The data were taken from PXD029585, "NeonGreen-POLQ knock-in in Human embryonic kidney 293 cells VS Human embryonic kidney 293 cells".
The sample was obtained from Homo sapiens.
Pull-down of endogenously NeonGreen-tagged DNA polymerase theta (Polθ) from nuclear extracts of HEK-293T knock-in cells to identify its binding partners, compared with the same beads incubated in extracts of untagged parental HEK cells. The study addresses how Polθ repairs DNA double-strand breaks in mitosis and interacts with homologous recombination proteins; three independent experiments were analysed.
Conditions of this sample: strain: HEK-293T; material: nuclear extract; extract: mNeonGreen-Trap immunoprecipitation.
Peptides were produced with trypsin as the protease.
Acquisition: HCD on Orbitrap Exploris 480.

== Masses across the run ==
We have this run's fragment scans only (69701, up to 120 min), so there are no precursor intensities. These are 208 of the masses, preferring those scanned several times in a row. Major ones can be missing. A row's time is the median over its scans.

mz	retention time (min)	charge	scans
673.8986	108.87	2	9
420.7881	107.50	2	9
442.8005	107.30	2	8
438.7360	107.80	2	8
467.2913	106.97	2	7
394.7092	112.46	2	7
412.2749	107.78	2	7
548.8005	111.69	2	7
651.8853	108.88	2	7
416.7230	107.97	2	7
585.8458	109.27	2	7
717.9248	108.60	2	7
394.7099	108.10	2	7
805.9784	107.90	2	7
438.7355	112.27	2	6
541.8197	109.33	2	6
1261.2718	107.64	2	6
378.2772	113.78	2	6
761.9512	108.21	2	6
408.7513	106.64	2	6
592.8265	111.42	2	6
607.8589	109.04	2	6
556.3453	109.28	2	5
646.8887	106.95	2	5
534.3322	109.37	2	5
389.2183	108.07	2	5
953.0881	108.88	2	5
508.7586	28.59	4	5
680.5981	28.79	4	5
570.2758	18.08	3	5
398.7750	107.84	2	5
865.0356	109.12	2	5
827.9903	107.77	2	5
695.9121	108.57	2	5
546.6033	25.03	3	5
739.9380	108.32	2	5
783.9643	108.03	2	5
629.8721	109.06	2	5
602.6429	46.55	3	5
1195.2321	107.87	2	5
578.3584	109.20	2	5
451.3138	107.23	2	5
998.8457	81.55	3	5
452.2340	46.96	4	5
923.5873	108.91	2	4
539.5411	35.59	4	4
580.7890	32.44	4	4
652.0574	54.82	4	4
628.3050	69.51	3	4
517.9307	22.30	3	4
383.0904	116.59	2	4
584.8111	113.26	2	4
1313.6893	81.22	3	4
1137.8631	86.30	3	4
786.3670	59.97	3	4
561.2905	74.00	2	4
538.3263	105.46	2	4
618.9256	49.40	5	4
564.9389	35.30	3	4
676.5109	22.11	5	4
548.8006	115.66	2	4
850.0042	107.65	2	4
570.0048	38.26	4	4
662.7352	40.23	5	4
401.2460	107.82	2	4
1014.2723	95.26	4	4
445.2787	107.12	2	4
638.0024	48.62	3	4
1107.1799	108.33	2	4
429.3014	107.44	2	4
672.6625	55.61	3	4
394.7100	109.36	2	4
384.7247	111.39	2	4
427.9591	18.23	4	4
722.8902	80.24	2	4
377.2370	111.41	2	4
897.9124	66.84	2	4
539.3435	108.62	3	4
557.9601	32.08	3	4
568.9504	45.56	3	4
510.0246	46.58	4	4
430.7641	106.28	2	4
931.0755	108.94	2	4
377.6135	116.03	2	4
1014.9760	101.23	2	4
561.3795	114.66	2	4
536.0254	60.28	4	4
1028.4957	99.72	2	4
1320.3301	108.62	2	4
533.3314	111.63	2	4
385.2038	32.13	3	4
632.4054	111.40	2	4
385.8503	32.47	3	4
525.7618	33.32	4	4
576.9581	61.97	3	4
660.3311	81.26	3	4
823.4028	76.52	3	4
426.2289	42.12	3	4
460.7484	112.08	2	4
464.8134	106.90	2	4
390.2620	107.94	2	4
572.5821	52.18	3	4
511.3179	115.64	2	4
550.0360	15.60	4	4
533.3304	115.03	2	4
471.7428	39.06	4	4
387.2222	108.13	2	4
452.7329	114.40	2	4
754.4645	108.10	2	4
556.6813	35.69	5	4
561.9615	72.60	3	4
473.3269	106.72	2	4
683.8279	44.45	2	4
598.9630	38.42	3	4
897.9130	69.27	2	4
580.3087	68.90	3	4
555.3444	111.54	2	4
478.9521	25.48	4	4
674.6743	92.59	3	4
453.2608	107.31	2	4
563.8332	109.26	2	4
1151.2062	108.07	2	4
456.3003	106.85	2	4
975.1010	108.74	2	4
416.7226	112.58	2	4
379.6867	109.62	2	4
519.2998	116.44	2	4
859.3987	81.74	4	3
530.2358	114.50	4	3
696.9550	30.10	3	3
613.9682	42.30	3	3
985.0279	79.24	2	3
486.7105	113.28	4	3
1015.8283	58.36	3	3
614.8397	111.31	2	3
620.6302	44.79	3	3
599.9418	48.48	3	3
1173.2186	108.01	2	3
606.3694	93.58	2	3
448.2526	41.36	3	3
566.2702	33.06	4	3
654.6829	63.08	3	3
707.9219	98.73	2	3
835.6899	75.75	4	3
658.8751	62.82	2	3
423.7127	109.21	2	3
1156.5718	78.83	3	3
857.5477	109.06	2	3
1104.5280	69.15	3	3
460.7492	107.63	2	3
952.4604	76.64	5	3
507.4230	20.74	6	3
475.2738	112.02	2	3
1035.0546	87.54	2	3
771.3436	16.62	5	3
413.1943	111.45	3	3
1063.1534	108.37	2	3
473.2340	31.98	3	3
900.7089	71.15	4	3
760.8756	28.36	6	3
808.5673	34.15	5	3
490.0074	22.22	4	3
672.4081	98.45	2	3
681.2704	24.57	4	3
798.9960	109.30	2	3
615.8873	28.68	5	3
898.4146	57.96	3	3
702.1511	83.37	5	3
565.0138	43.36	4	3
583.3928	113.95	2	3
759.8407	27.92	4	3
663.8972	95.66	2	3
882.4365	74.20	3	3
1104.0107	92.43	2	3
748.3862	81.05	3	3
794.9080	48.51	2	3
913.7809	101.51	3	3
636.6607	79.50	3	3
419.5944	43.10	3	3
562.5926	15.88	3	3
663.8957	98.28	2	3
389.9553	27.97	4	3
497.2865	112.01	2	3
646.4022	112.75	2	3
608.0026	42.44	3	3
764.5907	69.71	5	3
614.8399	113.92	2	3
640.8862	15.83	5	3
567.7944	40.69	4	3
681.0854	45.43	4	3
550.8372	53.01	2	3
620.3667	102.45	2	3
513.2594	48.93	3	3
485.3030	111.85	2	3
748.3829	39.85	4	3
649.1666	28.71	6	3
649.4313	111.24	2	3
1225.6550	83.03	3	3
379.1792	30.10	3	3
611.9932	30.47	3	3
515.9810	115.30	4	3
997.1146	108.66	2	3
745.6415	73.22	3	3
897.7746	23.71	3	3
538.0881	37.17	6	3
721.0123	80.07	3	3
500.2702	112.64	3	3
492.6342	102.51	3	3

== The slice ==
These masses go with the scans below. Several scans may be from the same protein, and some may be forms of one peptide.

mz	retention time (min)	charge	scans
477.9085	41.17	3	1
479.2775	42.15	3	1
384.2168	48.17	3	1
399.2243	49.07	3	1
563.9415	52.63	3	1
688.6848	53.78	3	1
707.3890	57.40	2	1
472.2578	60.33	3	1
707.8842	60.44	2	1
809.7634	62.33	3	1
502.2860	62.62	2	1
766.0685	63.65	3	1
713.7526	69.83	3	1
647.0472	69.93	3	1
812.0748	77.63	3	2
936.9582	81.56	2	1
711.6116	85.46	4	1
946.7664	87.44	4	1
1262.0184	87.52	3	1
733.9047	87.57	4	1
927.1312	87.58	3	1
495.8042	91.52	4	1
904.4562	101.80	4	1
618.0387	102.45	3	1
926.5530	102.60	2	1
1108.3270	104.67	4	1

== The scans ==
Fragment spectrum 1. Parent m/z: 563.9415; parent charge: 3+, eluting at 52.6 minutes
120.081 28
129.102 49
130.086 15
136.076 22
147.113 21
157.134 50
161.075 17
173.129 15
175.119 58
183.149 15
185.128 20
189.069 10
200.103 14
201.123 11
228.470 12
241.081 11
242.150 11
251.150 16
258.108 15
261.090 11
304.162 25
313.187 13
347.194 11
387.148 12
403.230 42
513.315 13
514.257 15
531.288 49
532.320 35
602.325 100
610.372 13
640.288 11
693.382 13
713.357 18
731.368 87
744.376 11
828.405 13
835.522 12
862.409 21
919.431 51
Top candidate: ALQEESLGMEAQVER
Certainty: confident
Marked peaks:
157.134 a2
161.075 int. GM-CO
173.129 int. SL-CO
175.119 y1
185.128 b2
189.069 int. GM
200.103 int. AQ
201.123 int. SL
242.150 int. LQ
258.108 int. QE
261.090 int. ME
304.162 y2
313.187 b3
387.148 int. QEE
403.230 y3
514.257 y4-NH3
531.288 y4
602.325 y5
640.288 b6-H2O
713.357 y6-H2O
731.368 y6
828.405 b8
862.409 y7
919.431 y8

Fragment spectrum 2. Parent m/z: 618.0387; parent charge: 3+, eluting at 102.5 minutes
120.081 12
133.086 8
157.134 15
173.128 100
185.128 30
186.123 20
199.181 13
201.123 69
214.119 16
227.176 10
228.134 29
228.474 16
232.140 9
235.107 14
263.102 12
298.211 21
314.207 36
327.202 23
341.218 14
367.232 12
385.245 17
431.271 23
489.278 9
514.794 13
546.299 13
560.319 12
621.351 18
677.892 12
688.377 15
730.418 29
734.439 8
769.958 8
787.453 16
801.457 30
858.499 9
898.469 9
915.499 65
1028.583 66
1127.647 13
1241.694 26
Top candidate: SLLALINVLNALADAKGR
Certainty: confident
Marked peaks:
157.134 int. LA-CO
173.128 a2
185.128 int. LA
186.123 int. KG
199.181 int. LL-CO
201.123 b2
214.119 int. NV
227.176 int. LL
228.134 int. IN
232.140 y2
298.211 int. LLA
314.207 b3
327.202 int. INV
341.218 int. LIN
367.232 b4-H2O
385.245 b4
431.271 y4
514.794 y10^2
546.299 y5
621.351 y12^2
677.892 y13^2
730.418 y7
734.439 y14^2
769.958 y15^2
801.457 y8
898.469 y9-NH3
915.499 y9
1028.583 y10
1127.647 y11
1241.694 y12

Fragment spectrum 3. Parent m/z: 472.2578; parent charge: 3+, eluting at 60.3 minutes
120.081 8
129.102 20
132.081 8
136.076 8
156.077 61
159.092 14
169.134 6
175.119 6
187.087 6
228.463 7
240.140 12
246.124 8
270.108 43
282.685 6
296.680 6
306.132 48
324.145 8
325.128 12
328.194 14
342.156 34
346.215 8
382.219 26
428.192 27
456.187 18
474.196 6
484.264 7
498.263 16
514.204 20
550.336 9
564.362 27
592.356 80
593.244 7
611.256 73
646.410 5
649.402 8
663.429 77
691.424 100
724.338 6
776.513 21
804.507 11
Top candidate: RPAGPLVLPGDWH
Certainty: confident
Marked peaks:
156.077 y1
159.092 immonium W
240.140 b5^2
270.108 int. PGD
296.680 b6^2
306.132 y5^2
324.145 y2-H2O
342.156 y2
346.215 b7^2
382.219 b4
456.187 int. PGDW
514.204 y4
564.362 a6
592.356 b6
593.244 y5-H2O
611.256 y5
663.429 a7
691.424 b7
724.338 y6
776.513 a8
804.507 b8

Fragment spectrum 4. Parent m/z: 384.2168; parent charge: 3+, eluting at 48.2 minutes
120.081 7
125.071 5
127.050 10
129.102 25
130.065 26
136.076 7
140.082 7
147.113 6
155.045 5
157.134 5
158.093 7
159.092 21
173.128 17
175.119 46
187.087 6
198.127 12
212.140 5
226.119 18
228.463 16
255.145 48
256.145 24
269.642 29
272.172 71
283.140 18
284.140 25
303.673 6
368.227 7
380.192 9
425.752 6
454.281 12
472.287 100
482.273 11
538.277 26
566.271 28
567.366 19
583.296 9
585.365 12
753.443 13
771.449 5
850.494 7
Top candidate: GN(-17.03)KPWISLPR
Certainty: likely
Marked peaks:
127.050 a2
155.045 b2
158.093 y1-NH3
159.092 immonium W
175.119 y1
226.119 int. N(-17.03)K
255.145 a3
256.145 int. PW-CO
272.172 y2
283.140 b3
284.140 int. PW
368.227 y3-NH3
380.192 b4
425.752 y7-H2O^2
454.281 y4-H2O
472.287 y4
538.277 a5
566.271 b5
567.366 y5-H2O
585.365 y5
753.443 y6-H2O
771.449 y6
850.494 y7-H2O

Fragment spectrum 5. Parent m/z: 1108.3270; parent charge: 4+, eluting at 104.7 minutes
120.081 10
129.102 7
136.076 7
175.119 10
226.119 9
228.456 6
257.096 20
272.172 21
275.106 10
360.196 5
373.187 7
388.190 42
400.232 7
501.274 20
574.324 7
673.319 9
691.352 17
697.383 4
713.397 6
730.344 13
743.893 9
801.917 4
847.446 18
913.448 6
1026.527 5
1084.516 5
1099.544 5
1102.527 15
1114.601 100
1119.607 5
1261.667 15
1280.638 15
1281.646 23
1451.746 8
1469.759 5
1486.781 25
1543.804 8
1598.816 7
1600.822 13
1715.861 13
Top candidate: QYSLLQAANLLTPDMITEFETLQQLVQEEKIEPGAEALR
Certainty: possible
Marked peaks:
120.081 immonium F
136.076 immonium Y
175.119 y1
275.106 b2-NH3
713.397 y7
1451.746 y25^2
1469.759 y13

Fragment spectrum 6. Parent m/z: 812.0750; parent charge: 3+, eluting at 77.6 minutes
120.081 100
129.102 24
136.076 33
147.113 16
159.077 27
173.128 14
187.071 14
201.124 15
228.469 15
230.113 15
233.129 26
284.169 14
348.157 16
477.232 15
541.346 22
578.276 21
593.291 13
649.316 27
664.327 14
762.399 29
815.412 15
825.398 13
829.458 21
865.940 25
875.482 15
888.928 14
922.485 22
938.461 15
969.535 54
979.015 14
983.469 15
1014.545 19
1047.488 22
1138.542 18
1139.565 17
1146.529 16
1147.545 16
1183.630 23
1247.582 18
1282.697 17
Top candidate: TVM(+15.99)IAAISPSSLTYEDTYNTLK
Certainty: probable
Marked peaks:
129.102 y1-H2O
136.076 immonium Y
147.113 y1
173.128 a2
201.124 b2
348.157 b3
983.469 y8
1146.529 y9
1247.582 y10
Looks chimeric with: SNTTSKPSHLVDAHTAEVNCLSFNPYSEFILATGSADK (5+), giving y5 477.232, y6 578.276, y7 649.316, y8 762.399, y9 875.482

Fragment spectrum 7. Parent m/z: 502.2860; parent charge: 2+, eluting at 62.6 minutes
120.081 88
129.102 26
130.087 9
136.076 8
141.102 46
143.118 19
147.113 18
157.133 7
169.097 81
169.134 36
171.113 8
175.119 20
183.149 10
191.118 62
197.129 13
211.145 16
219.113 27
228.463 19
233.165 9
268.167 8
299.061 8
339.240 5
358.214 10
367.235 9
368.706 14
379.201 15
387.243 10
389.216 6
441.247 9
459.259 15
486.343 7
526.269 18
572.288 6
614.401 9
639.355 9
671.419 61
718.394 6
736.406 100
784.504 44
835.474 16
Top candidate: APVPLFTMK
Certainty: confident
Marked peaks:
120.081 immonium F
129.102 y1-H2O
130.087 y1-NH3
141.102 a2
147.113 y1
169.097 b2
169.134 int. PV-CO
183.149 int. PL-CO
197.129 int. PV
211.145 int. PL
268.167 b3
358.214 int. PLF
368.706 y6^2
379.201 y3
459.259 int. PLFT
526.269 y4
639.355 y5
718.394 y6-H2O
736.406 y6
835.474 y7
Looks chimeric with: AFLGQVLVR (2+), giving y1 175.119, b2 219.113, b4 389.216, y4 486.343, y5 614.401, y6 671.419, y7 784.504

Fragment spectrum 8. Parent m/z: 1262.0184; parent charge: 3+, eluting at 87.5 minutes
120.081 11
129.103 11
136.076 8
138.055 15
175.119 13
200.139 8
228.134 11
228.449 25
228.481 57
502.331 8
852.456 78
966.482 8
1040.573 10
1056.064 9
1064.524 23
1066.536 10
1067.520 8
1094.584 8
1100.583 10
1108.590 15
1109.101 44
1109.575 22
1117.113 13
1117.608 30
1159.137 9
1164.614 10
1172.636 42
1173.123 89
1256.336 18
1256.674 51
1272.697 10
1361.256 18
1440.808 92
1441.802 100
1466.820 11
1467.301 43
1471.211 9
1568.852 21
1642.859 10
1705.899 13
Top candidate: GPLAIREDPDKGVVVQGLSFHQPASAEQLLEILTR
Certainty: possible
Marked peaks:
120.081 immonium F
175.119 y1
200.139 int. VQ-CO
228.134 int. VQ
502.331 y4
852.456 b8
1064.524 b10
1108.590 b21^2
1172.636 b22^2
1256.336 prec-NH3^3
1256.674 b24^2
1272.697 y11
1440.808 y13
1441.802 y13 M+1
1466.820 y27^2
1568.852 y14
1705.899 y15

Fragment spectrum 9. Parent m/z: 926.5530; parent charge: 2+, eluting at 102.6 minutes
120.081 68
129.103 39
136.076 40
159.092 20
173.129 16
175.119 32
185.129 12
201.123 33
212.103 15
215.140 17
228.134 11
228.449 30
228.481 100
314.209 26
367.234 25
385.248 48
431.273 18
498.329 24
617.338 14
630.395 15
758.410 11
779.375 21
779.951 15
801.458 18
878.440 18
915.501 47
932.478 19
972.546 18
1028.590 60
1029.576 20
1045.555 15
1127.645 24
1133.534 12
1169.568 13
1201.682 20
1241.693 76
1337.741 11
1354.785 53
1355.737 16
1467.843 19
Same neutral mass as scan 2, in a different charge state and at about the same time. Recurring here: scan 2's b3, b4, y4, y8, y9, y10, y11 and y12.
Top candidate: SLLALINVLNALADAKGR
Certainty: confident
Marked peaks:
173.129 a2
175.119 y1
185.129 int. LA
201.123 b2
228.134 int. IN
314.209 b3
367.234 b4-H2O
385.248 b4
431.273 y4
498.329 b5
617.338 y6
801.458 y8
915.501 y9
1028.590 y10
1127.645 y11
1241.693 y12
1337.741 y13-NH3
1354.785 y13

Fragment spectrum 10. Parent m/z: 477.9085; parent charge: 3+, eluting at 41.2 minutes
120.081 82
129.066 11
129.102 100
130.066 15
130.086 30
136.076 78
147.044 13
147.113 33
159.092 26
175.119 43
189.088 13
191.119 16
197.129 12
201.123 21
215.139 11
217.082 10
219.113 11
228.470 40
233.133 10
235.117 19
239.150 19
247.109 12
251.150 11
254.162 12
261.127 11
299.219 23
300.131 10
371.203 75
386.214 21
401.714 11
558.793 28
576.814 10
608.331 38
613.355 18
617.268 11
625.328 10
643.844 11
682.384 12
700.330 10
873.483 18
Top candidate: unassigned

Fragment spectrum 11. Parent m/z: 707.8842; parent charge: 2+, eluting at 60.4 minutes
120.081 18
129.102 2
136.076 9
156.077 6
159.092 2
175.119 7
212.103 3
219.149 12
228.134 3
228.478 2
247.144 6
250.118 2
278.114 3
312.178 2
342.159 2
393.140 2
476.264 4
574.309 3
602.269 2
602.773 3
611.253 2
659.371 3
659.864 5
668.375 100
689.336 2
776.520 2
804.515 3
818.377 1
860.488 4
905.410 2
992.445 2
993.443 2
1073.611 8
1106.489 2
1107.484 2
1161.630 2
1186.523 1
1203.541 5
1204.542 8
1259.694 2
The same neutral mass as scan 3, in a different charge state and at about the same time. Shared peaks include that scan's b8, y1, y2 and y5.
Top candidate: RPAGPLVLPGDWH
Certainty: probable
Marked peaks:
156.077 y1
159.092 immonium W
342.159 y2
611.253 y5
776.520 a8
804.515 b8
1073.611 b11
1259.694 b12
Looks chimeric with: FVINYDYPNSSEDYVHR (3+), giving y1 175.119, b2 247.144, y2 312.178, y4 574.309, y5 689.336, y6 818.377, y7 905.410, y8 992.445, y9 1106.489, y10 1203.541

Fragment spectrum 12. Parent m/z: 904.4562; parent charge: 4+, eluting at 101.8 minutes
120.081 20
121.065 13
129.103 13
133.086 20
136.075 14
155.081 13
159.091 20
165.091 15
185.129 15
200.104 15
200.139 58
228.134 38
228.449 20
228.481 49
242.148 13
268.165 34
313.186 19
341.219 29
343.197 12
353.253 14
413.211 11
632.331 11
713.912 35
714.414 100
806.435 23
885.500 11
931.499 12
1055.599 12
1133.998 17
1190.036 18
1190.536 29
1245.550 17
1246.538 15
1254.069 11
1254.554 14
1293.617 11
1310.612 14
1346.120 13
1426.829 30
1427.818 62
Top candidate: NLLAQISALALQLDSEDLHNYSGSQLFEMHEK
Certainty: possible
Marked peaks:
120.081 immonium F
129.103 y1-H2O
136.075 immonium Y
200.139 a2
228.134 b2
313.186 int. LAQ
341.219 b3
343.197 int. SALA
413.211 y3
1190.036 y20^2
1190.536 y20^2 M+1
1245.550 y21-NH3^2
1254.069 y21^2
1310.612 y22^2
1346.120 y23^2

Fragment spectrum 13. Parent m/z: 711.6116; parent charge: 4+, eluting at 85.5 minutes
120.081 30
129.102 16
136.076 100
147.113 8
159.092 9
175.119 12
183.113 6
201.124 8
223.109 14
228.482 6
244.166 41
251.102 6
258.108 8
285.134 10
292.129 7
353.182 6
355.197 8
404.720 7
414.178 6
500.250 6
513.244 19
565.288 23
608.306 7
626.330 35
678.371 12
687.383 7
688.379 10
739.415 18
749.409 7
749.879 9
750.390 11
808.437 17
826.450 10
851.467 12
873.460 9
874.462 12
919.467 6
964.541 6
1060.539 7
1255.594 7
Top candidate: HFEVLISYQEVYNEQIHDLLEPK
Certainty: confident
Marked peaks:
120.081 immonium F
129.102 y1-H2O
136.076 immonium Y
147.113 y1
183.113 int. IS-H2O
201.124 int. IS
223.109 int. SY-CO
244.166 y2
251.102 int. SY
258.108 int. QE
285.134 b2
292.129 int. YQ
355.197 y3-H2O
404.720 b7-H2O^2
414.178 b3
500.250 y12^3
513.244 b4
626.330 b5
739.415 b6
749.879 y12^2
808.437 b7-H2O
826.450 b7
851.467 y7
964.541 y8

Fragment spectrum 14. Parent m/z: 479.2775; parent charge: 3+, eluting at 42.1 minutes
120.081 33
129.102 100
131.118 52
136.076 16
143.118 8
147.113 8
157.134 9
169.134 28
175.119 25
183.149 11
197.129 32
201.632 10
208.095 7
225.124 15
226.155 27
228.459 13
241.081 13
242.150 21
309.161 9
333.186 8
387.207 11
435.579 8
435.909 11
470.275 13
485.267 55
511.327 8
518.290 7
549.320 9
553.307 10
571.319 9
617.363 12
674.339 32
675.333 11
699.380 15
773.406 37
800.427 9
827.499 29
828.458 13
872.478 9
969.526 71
Top candidate: LQPKPVVGHFSAR
Certainty: confident
Marked peaks:
120.081 immonium F
169.134 int. PV-CO
175.119 y1
197.129 int. PV
225.124 b2-NH3
226.155 int. PK
242.150 b2
309.161 y5^2
333.186 y3
387.207 y7^2
470.275 b9-NH3^2
485.267 y9^2
549.320 y10^2
674.339 y6
773.406 y7
872.478 y8
969.526 y9

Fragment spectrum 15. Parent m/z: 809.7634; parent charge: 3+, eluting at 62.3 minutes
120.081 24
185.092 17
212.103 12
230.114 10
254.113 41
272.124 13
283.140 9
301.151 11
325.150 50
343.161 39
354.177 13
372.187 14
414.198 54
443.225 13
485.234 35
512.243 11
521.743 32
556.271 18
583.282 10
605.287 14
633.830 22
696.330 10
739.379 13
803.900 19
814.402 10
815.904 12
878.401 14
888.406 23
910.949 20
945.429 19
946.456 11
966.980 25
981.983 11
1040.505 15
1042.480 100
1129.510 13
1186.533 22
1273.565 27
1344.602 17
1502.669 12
Top candidate: ILEIQLSPAQNASSEEVDRISK
Certainty: possible
Marked peaks:
815.904 y15^2

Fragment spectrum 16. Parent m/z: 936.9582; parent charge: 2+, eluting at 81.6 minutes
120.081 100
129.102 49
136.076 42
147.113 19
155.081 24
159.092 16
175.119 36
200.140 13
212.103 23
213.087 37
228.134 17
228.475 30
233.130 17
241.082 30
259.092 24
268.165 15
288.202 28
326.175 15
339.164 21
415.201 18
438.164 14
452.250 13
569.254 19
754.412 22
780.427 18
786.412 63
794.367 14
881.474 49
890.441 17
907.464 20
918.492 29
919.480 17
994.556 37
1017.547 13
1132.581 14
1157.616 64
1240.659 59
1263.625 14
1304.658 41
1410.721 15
Top candidate: EGDPGIM(+15.99)YLTTVELYR
Certainty: probable
Marked peaks:
136.076 immonium Y
175.119 y1
268.165 int. PGI
415.201 int. PGIM(+15.99)
438.164 b5-H2O
569.254 b6
754.412 y13-CH4SO^2
780.427 y6
786.412 y13^2
881.474 y7
994.556 y8
1157.616 y9
1240.659 y10-CH4SO
1304.658 y10

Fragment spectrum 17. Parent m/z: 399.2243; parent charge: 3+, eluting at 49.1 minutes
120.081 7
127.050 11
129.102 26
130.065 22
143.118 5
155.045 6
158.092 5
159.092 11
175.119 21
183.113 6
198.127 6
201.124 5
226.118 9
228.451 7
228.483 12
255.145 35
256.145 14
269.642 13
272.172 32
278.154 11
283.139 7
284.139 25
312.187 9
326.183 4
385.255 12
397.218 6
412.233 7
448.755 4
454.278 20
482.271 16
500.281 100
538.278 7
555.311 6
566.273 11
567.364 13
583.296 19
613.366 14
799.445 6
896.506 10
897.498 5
Top candidate: GNKPWIS(+27.99)LPR
Certainty: probable
Marked peaks:
155.045 b2-NH3
158.092 y1-NH3
159.092 immonium W
175.119 y1
255.145 y2-NH3
256.145 int. PW-CO
272.172 y2
283.139 b3-NH3
284.139 int. PW
385.255 y3
397.218 b4
412.233 int. KPW
448.755 y7^2
482.271 y4-H2O
500.281 y4
566.273 b5-NH3
583.296 b5
613.366 y5
799.445 y6
896.506 y7

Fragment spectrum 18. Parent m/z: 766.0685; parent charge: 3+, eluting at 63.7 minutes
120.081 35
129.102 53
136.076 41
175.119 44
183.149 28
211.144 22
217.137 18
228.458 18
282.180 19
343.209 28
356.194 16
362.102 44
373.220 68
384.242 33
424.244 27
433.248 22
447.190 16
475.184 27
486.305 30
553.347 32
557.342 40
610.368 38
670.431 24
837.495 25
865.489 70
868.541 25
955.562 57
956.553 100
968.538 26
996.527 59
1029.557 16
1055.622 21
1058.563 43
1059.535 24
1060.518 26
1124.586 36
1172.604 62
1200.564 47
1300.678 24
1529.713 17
Top candidate: SRVPLGPSAMQNCSTPLALPTR
Certainty: confident
Marked peaks:
175.119 y1
183.149 int. PL-CO
211.144 int. PL
282.180 int. PLA
343.209 b3
356.194 y3-NH3
373.220 y3
384.242 y7^2
424.244 b9-H2O^2
433.248 b9^2
486.305 y4
553.347 b5
557.342 y5
610.368 b6
670.431 y6
837.495 a9
865.489 b9
955.562 y9
968.538 a10
996.527 b10
1058.563 y10
1124.586 b11
1172.604 y11
1300.678 y12
1529.713 b15

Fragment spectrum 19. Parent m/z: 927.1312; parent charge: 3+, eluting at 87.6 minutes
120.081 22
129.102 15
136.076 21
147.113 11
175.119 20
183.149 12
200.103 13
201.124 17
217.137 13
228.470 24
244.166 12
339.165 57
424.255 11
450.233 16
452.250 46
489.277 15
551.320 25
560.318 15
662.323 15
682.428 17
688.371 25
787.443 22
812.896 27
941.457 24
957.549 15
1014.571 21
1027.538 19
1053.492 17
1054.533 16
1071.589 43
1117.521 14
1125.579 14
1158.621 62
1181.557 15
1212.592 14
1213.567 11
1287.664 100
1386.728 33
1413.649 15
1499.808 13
Top candidate: THISSQNSELSSAALQALGFCLYNPK
Certainty: possible
Marked peaks:
120.081 immonium F
129.102 y1-H2O
136.076 immonium Y
147.113 y1
244.166 y2
941.457 y8
1054.533 y9
1125.579 y10

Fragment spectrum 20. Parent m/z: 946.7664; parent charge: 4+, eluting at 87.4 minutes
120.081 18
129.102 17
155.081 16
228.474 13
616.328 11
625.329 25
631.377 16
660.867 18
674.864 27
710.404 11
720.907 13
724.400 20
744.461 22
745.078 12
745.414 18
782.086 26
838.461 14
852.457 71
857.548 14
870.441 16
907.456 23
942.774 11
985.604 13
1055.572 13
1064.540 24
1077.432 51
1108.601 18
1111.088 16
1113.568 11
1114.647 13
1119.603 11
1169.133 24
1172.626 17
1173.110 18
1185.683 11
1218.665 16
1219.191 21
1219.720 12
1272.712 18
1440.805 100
Top candidate: GPLAIREDPDKGVVVQGLSFHQPASAEQLLEILTR
Certainty: confident
Marked peaks:
120.081 immonium F
155.081 b2
616.328 b12-H2O^2
625.329 b12^2
631.377 y5
674.864 b13^2
720.907 y13^2
724.400 b14^2
744.461 y6
782.086 b22^3
852.457 b8
857.548 y7
985.604 y8
1055.572 y19^2
1064.540 b10
1108.601 b21^2
1111.088 y20-NH3^2
1114.647 y9
1119.603 y20^2
1169.133 y21^2
1172.626 b22^2
1185.683 y10
1218.665 y22^2
1272.712 y11
1440.805 y13

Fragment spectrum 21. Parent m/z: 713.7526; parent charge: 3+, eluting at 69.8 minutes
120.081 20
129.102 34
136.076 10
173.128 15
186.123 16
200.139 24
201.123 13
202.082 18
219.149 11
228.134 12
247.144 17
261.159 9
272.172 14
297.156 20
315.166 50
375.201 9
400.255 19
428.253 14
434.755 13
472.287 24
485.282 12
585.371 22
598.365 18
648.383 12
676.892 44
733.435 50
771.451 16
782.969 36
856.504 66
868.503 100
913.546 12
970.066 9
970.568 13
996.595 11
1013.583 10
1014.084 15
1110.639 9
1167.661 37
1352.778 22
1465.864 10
Top candidate: LSNIFVIGKGNKPWISLPR
Certainty: confident
Marked peaks:
120.081 immonium F
173.128 a2
186.123 int. GK
201.123 b2
202.082 int. SN
219.149 int. FV-CO
228.134 y4-NH3^2
247.144 int. FV
261.159 int. IF
272.172 y2
297.156 b3-H2O
315.166 b3
375.201 int. NIF
400.255 a4
428.253 b4
434.755 y7^2
472.287 y4
585.371 y5
648.383 y11^2
676.892 y12^2
733.435 y13^2
771.451 y6
782.969 y14^2
856.504 y15^2
868.503 y7
970.066 y17^2
970.568 y17^2 M+1
996.595 y8
1013.583 y18^2
1014.084 y18^2 M+1
1110.639 y9
1167.661 y10
1352.778 y12
1465.864 y13

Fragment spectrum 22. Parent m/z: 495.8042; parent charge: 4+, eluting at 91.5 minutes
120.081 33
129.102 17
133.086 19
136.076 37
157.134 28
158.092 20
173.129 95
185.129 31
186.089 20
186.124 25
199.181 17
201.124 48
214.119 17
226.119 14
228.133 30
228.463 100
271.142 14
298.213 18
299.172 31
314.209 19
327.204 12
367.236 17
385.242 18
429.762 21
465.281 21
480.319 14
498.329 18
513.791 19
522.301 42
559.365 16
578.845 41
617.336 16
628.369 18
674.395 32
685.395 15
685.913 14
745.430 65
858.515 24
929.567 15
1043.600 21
Compared with scan 2, this peptide measures about 128.09 Da heavier. Shared peaks include scan 2's b2, b3 and b4. Shifted by that mass: scan 2's y4 to 559.365 (y5 here), y5 to 674.395 (y6 here), y7 to 858.515 (y8 here), y8 to 929.567 (y9 here), y9 to 1043.600 (y10 here).
Top candidate: SLLALINVLNALADAKGRK
Certainty: confident
Marked peaks:
129.102 y1-H2O
157.134 int. LA-CO
158.092 int. NA-CO
173.129 a2
185.129 int. LA
186.089 int. NA
186.124 int. KG
201.124 b2
214.119 int. NV
228.133 int. IN
298.213 int. LLA
299.172 int. LNA
314.209 b3
327.204 int. INV
367.236 b4-H2O
385.242 b4
429.762 y8^2
465.281 y9^2
480.319 b5-H2O
498.329 b5
513.791 y10-NH3^2
522.301 y10^2
559.365 y5
578.845 y11^2
628.369 y12^2
674.395 y6
685.395 y13^2
745.430 y7
858.515 y8
929.567 y9
1043.600 y10

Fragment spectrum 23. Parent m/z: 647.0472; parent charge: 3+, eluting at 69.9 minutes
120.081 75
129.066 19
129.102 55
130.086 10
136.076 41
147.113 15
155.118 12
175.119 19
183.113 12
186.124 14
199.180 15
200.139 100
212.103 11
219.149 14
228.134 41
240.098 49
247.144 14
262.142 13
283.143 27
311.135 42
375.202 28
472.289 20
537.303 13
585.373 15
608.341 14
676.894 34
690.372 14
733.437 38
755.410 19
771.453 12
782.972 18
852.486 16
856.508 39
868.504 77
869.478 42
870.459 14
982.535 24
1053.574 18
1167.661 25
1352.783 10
Relative to scan 21, the neutral mass is about 200.12 Da lighter. Recurring here: scan 21's y6, y7, y10, y12, y12^2, y13^2, y14^2 and y15^2. Moved by the same mass: that scan's b4 to 228.134 (b2 here).
Top candidate: NIFVIGKGNKPWISLPR
Certainty: confident
Marked peaks:
120.081 immonium F
175.119 y1
186.124 int. GK
200.139 a2
219.149 int. FV-CO
228.134 b2
247.144 int. FV
375.202 b3
472.289 y4
585.373 y5
676.894 y12^2
733.437 y13^2
771.453 y6
782.972 y14^2
856.508 y15^2
868.504 y7
1167.661 y10
1352.783 y12

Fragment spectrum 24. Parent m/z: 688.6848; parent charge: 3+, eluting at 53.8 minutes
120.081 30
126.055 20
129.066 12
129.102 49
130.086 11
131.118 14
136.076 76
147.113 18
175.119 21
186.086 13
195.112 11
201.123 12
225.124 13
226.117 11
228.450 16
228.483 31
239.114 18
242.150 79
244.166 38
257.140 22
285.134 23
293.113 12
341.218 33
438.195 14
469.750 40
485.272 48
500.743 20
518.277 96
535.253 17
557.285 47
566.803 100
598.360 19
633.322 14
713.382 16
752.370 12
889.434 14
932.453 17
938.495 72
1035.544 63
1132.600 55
Top candidate: LQVYEGGGQPPPQDLPGSPK
Certainty: confident
Marked peaks:
129.102 y1-H2O
130.086 y1-NH3
136.076 immonium Y
147.113 y1
186.086 int. GQ
195.112 int. PP
225.124 b2-NH3
226.117 int. QP
242.150 b2
244.166 y2
293.113 int. YE
341.218 b3
438.195 int. PPQD
469.750 y9^2
485.272 y5
518.277 y10^2
535.253 int. PPPQD
566.803 y11^2
598.360 y6
633.322 b5
713.382 y7
932.453 b9
938.495 y9
1035.544 y10
1132.600 y11

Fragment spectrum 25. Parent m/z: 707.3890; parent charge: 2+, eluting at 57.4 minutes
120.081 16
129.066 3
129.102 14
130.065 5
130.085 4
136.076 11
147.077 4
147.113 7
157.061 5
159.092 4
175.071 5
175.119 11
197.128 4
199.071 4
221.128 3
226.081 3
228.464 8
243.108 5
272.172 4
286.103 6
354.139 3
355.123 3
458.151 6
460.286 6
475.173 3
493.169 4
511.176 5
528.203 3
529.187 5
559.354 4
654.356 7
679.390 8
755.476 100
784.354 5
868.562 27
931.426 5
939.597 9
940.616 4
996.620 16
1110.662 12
Top candidate: SSENGALPVVSVVR
Certainty: confident
Marked peaks:
129.066 int. GA
147.077 a2
157.061 b2-H2O
175.071 b2
175.119 y1
197.128 int. PV
243.108 int. NGA
286.103 b3-H2O
458.151 b5-NH3
460.286 y4
475.173 b5
528.203 b6-H2O
529.187 b6-NH3
559.354 y5
755.476 y7
868.562 y8
939.597 y9
996.620 y10
1110.662 y11

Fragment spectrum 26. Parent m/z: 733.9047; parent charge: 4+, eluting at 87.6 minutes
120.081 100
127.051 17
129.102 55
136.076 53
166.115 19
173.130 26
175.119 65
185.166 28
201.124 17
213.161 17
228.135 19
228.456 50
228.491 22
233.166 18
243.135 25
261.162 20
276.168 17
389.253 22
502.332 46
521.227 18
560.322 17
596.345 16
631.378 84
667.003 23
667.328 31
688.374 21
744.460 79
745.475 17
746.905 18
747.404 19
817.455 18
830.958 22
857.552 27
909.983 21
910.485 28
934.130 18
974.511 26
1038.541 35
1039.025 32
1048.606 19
Compared with scan 20, this peptide measures about 851.45 Da lighter. The peaks in common include scan 20's y5, y6 and y7. Moved by the same mass, divided by the ion's charge: that scan's b22^2 to 746.905 (b14^2 here).
Top candidate: PDKGVVVQGLSFHQPASAEQLLEILTR
Certainty: probable
Marked peaks:
120.081 immonium F
173.130 int. LS-CO
175.119 y1
201.124 int. LS
228.135 int. VQ
243.135 int. LE
276.168 y2
389.253 y3
502.332 y4
596.345 b6
631.378 y5
744.460 y6
746.905 b14^2
747.404 b14^2 M+1
830.958 b16^2
857.552 y7
909.983 b18^2
910.485 b18^2 M+1
974.511 b19^2
1038.541 b20^2

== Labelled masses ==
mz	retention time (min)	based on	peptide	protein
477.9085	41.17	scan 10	unknown	-
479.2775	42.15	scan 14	LQPKPVVGHFSAR	KIF18B
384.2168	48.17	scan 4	GN(-17.03)KPWISLPR (uncertain)	RPS4X (or a close relative), if the peptide is right
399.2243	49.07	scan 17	GNKPWIS(+27.99)LPR	RPS4X (or a close relative)
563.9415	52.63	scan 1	ALQEESLGMEAQVER	KIF18B
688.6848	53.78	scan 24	LQVYEGGGQPPPQDLPGSPK	KIF18B
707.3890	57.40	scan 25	SSENGALPVVSVVR	EXOSC1
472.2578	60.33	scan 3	RPAGPLVLPGDWH	a variant or close relative of KIF18B
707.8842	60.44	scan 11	RPAGPLVLPGDWH	a variant or close relative of KIF18B
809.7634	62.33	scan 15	ILEIQLSPAQNASSEEVDRISK (uncertain)	ZNF589, if the peptide is right
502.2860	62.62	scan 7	APVPLFTMK	KIF18B
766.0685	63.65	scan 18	SRVPLGPSAMQNCSTPLALPTR	KIF18B
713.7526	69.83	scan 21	LSNIFVIGKGNKPWISLPR	RPS4X
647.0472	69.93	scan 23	NIFVIGKGNKPWISLPR	RPS4X
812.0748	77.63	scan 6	TVM(+15.99)IAAISPSSLTYEDTYNTLK	KIF18B
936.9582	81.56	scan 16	EGDPGIM(+15.99)YLTTVELYR	KIF18B
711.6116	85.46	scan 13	HFEVLISYQEVYNEQIHDLLEPK	KIF18B
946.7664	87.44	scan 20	GPLAIREDPDKGVVVQGLSFHQPASAEQLLEILTR	KIF18B
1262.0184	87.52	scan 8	GPLAIREDPDKGVVVQGLSFHQPASAEQLLEILTR (uncertain)	KIF18B, if the peptide is right
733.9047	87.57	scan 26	PDKGVVVQGLSFHQPASAEQLLEILTR	KIF18B
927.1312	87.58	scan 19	THISSQNSELSSAALQALGFCLYNPK (uncertain)	RIF1, if the peptide is right
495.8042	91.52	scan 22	SLLALINVLNALADAKGRK	KIF18B
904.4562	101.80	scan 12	NLLAQISALALQLDSEDLHNYSGSQLFEMHEK (uncertain)	RIF1, if the peptide is right
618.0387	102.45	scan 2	SLLALINVLNALADAKGR	KIF18B
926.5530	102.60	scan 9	SLLALINVLNALADAKGR	KIF18B
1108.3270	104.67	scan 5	QYSLLQAANLLTPDMITEFETLQQLVQEEKIEPGAEALR (uncertain)	KIF18B, if the peptide is right

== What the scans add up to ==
- Scans 1, 2, 3, 6, 7, 9, 11, 13, 14, 16, 18, 20, 22, 24 and 26: 13 peptides of Kinesin-like protein KIF18B (KIF18B, Q86Y91) or of its close relatives. Scans 5 and 8 may belong here too.
- Scans 17, 21 and 23: 3 peptides of Small ribosomal subunit protein eS4, X isoform (RPS4X, P62701). These scans cover residues 222-240 of its 263 residues. 1 of the peptides could also come from a close relative. Scan 4 may belong here too.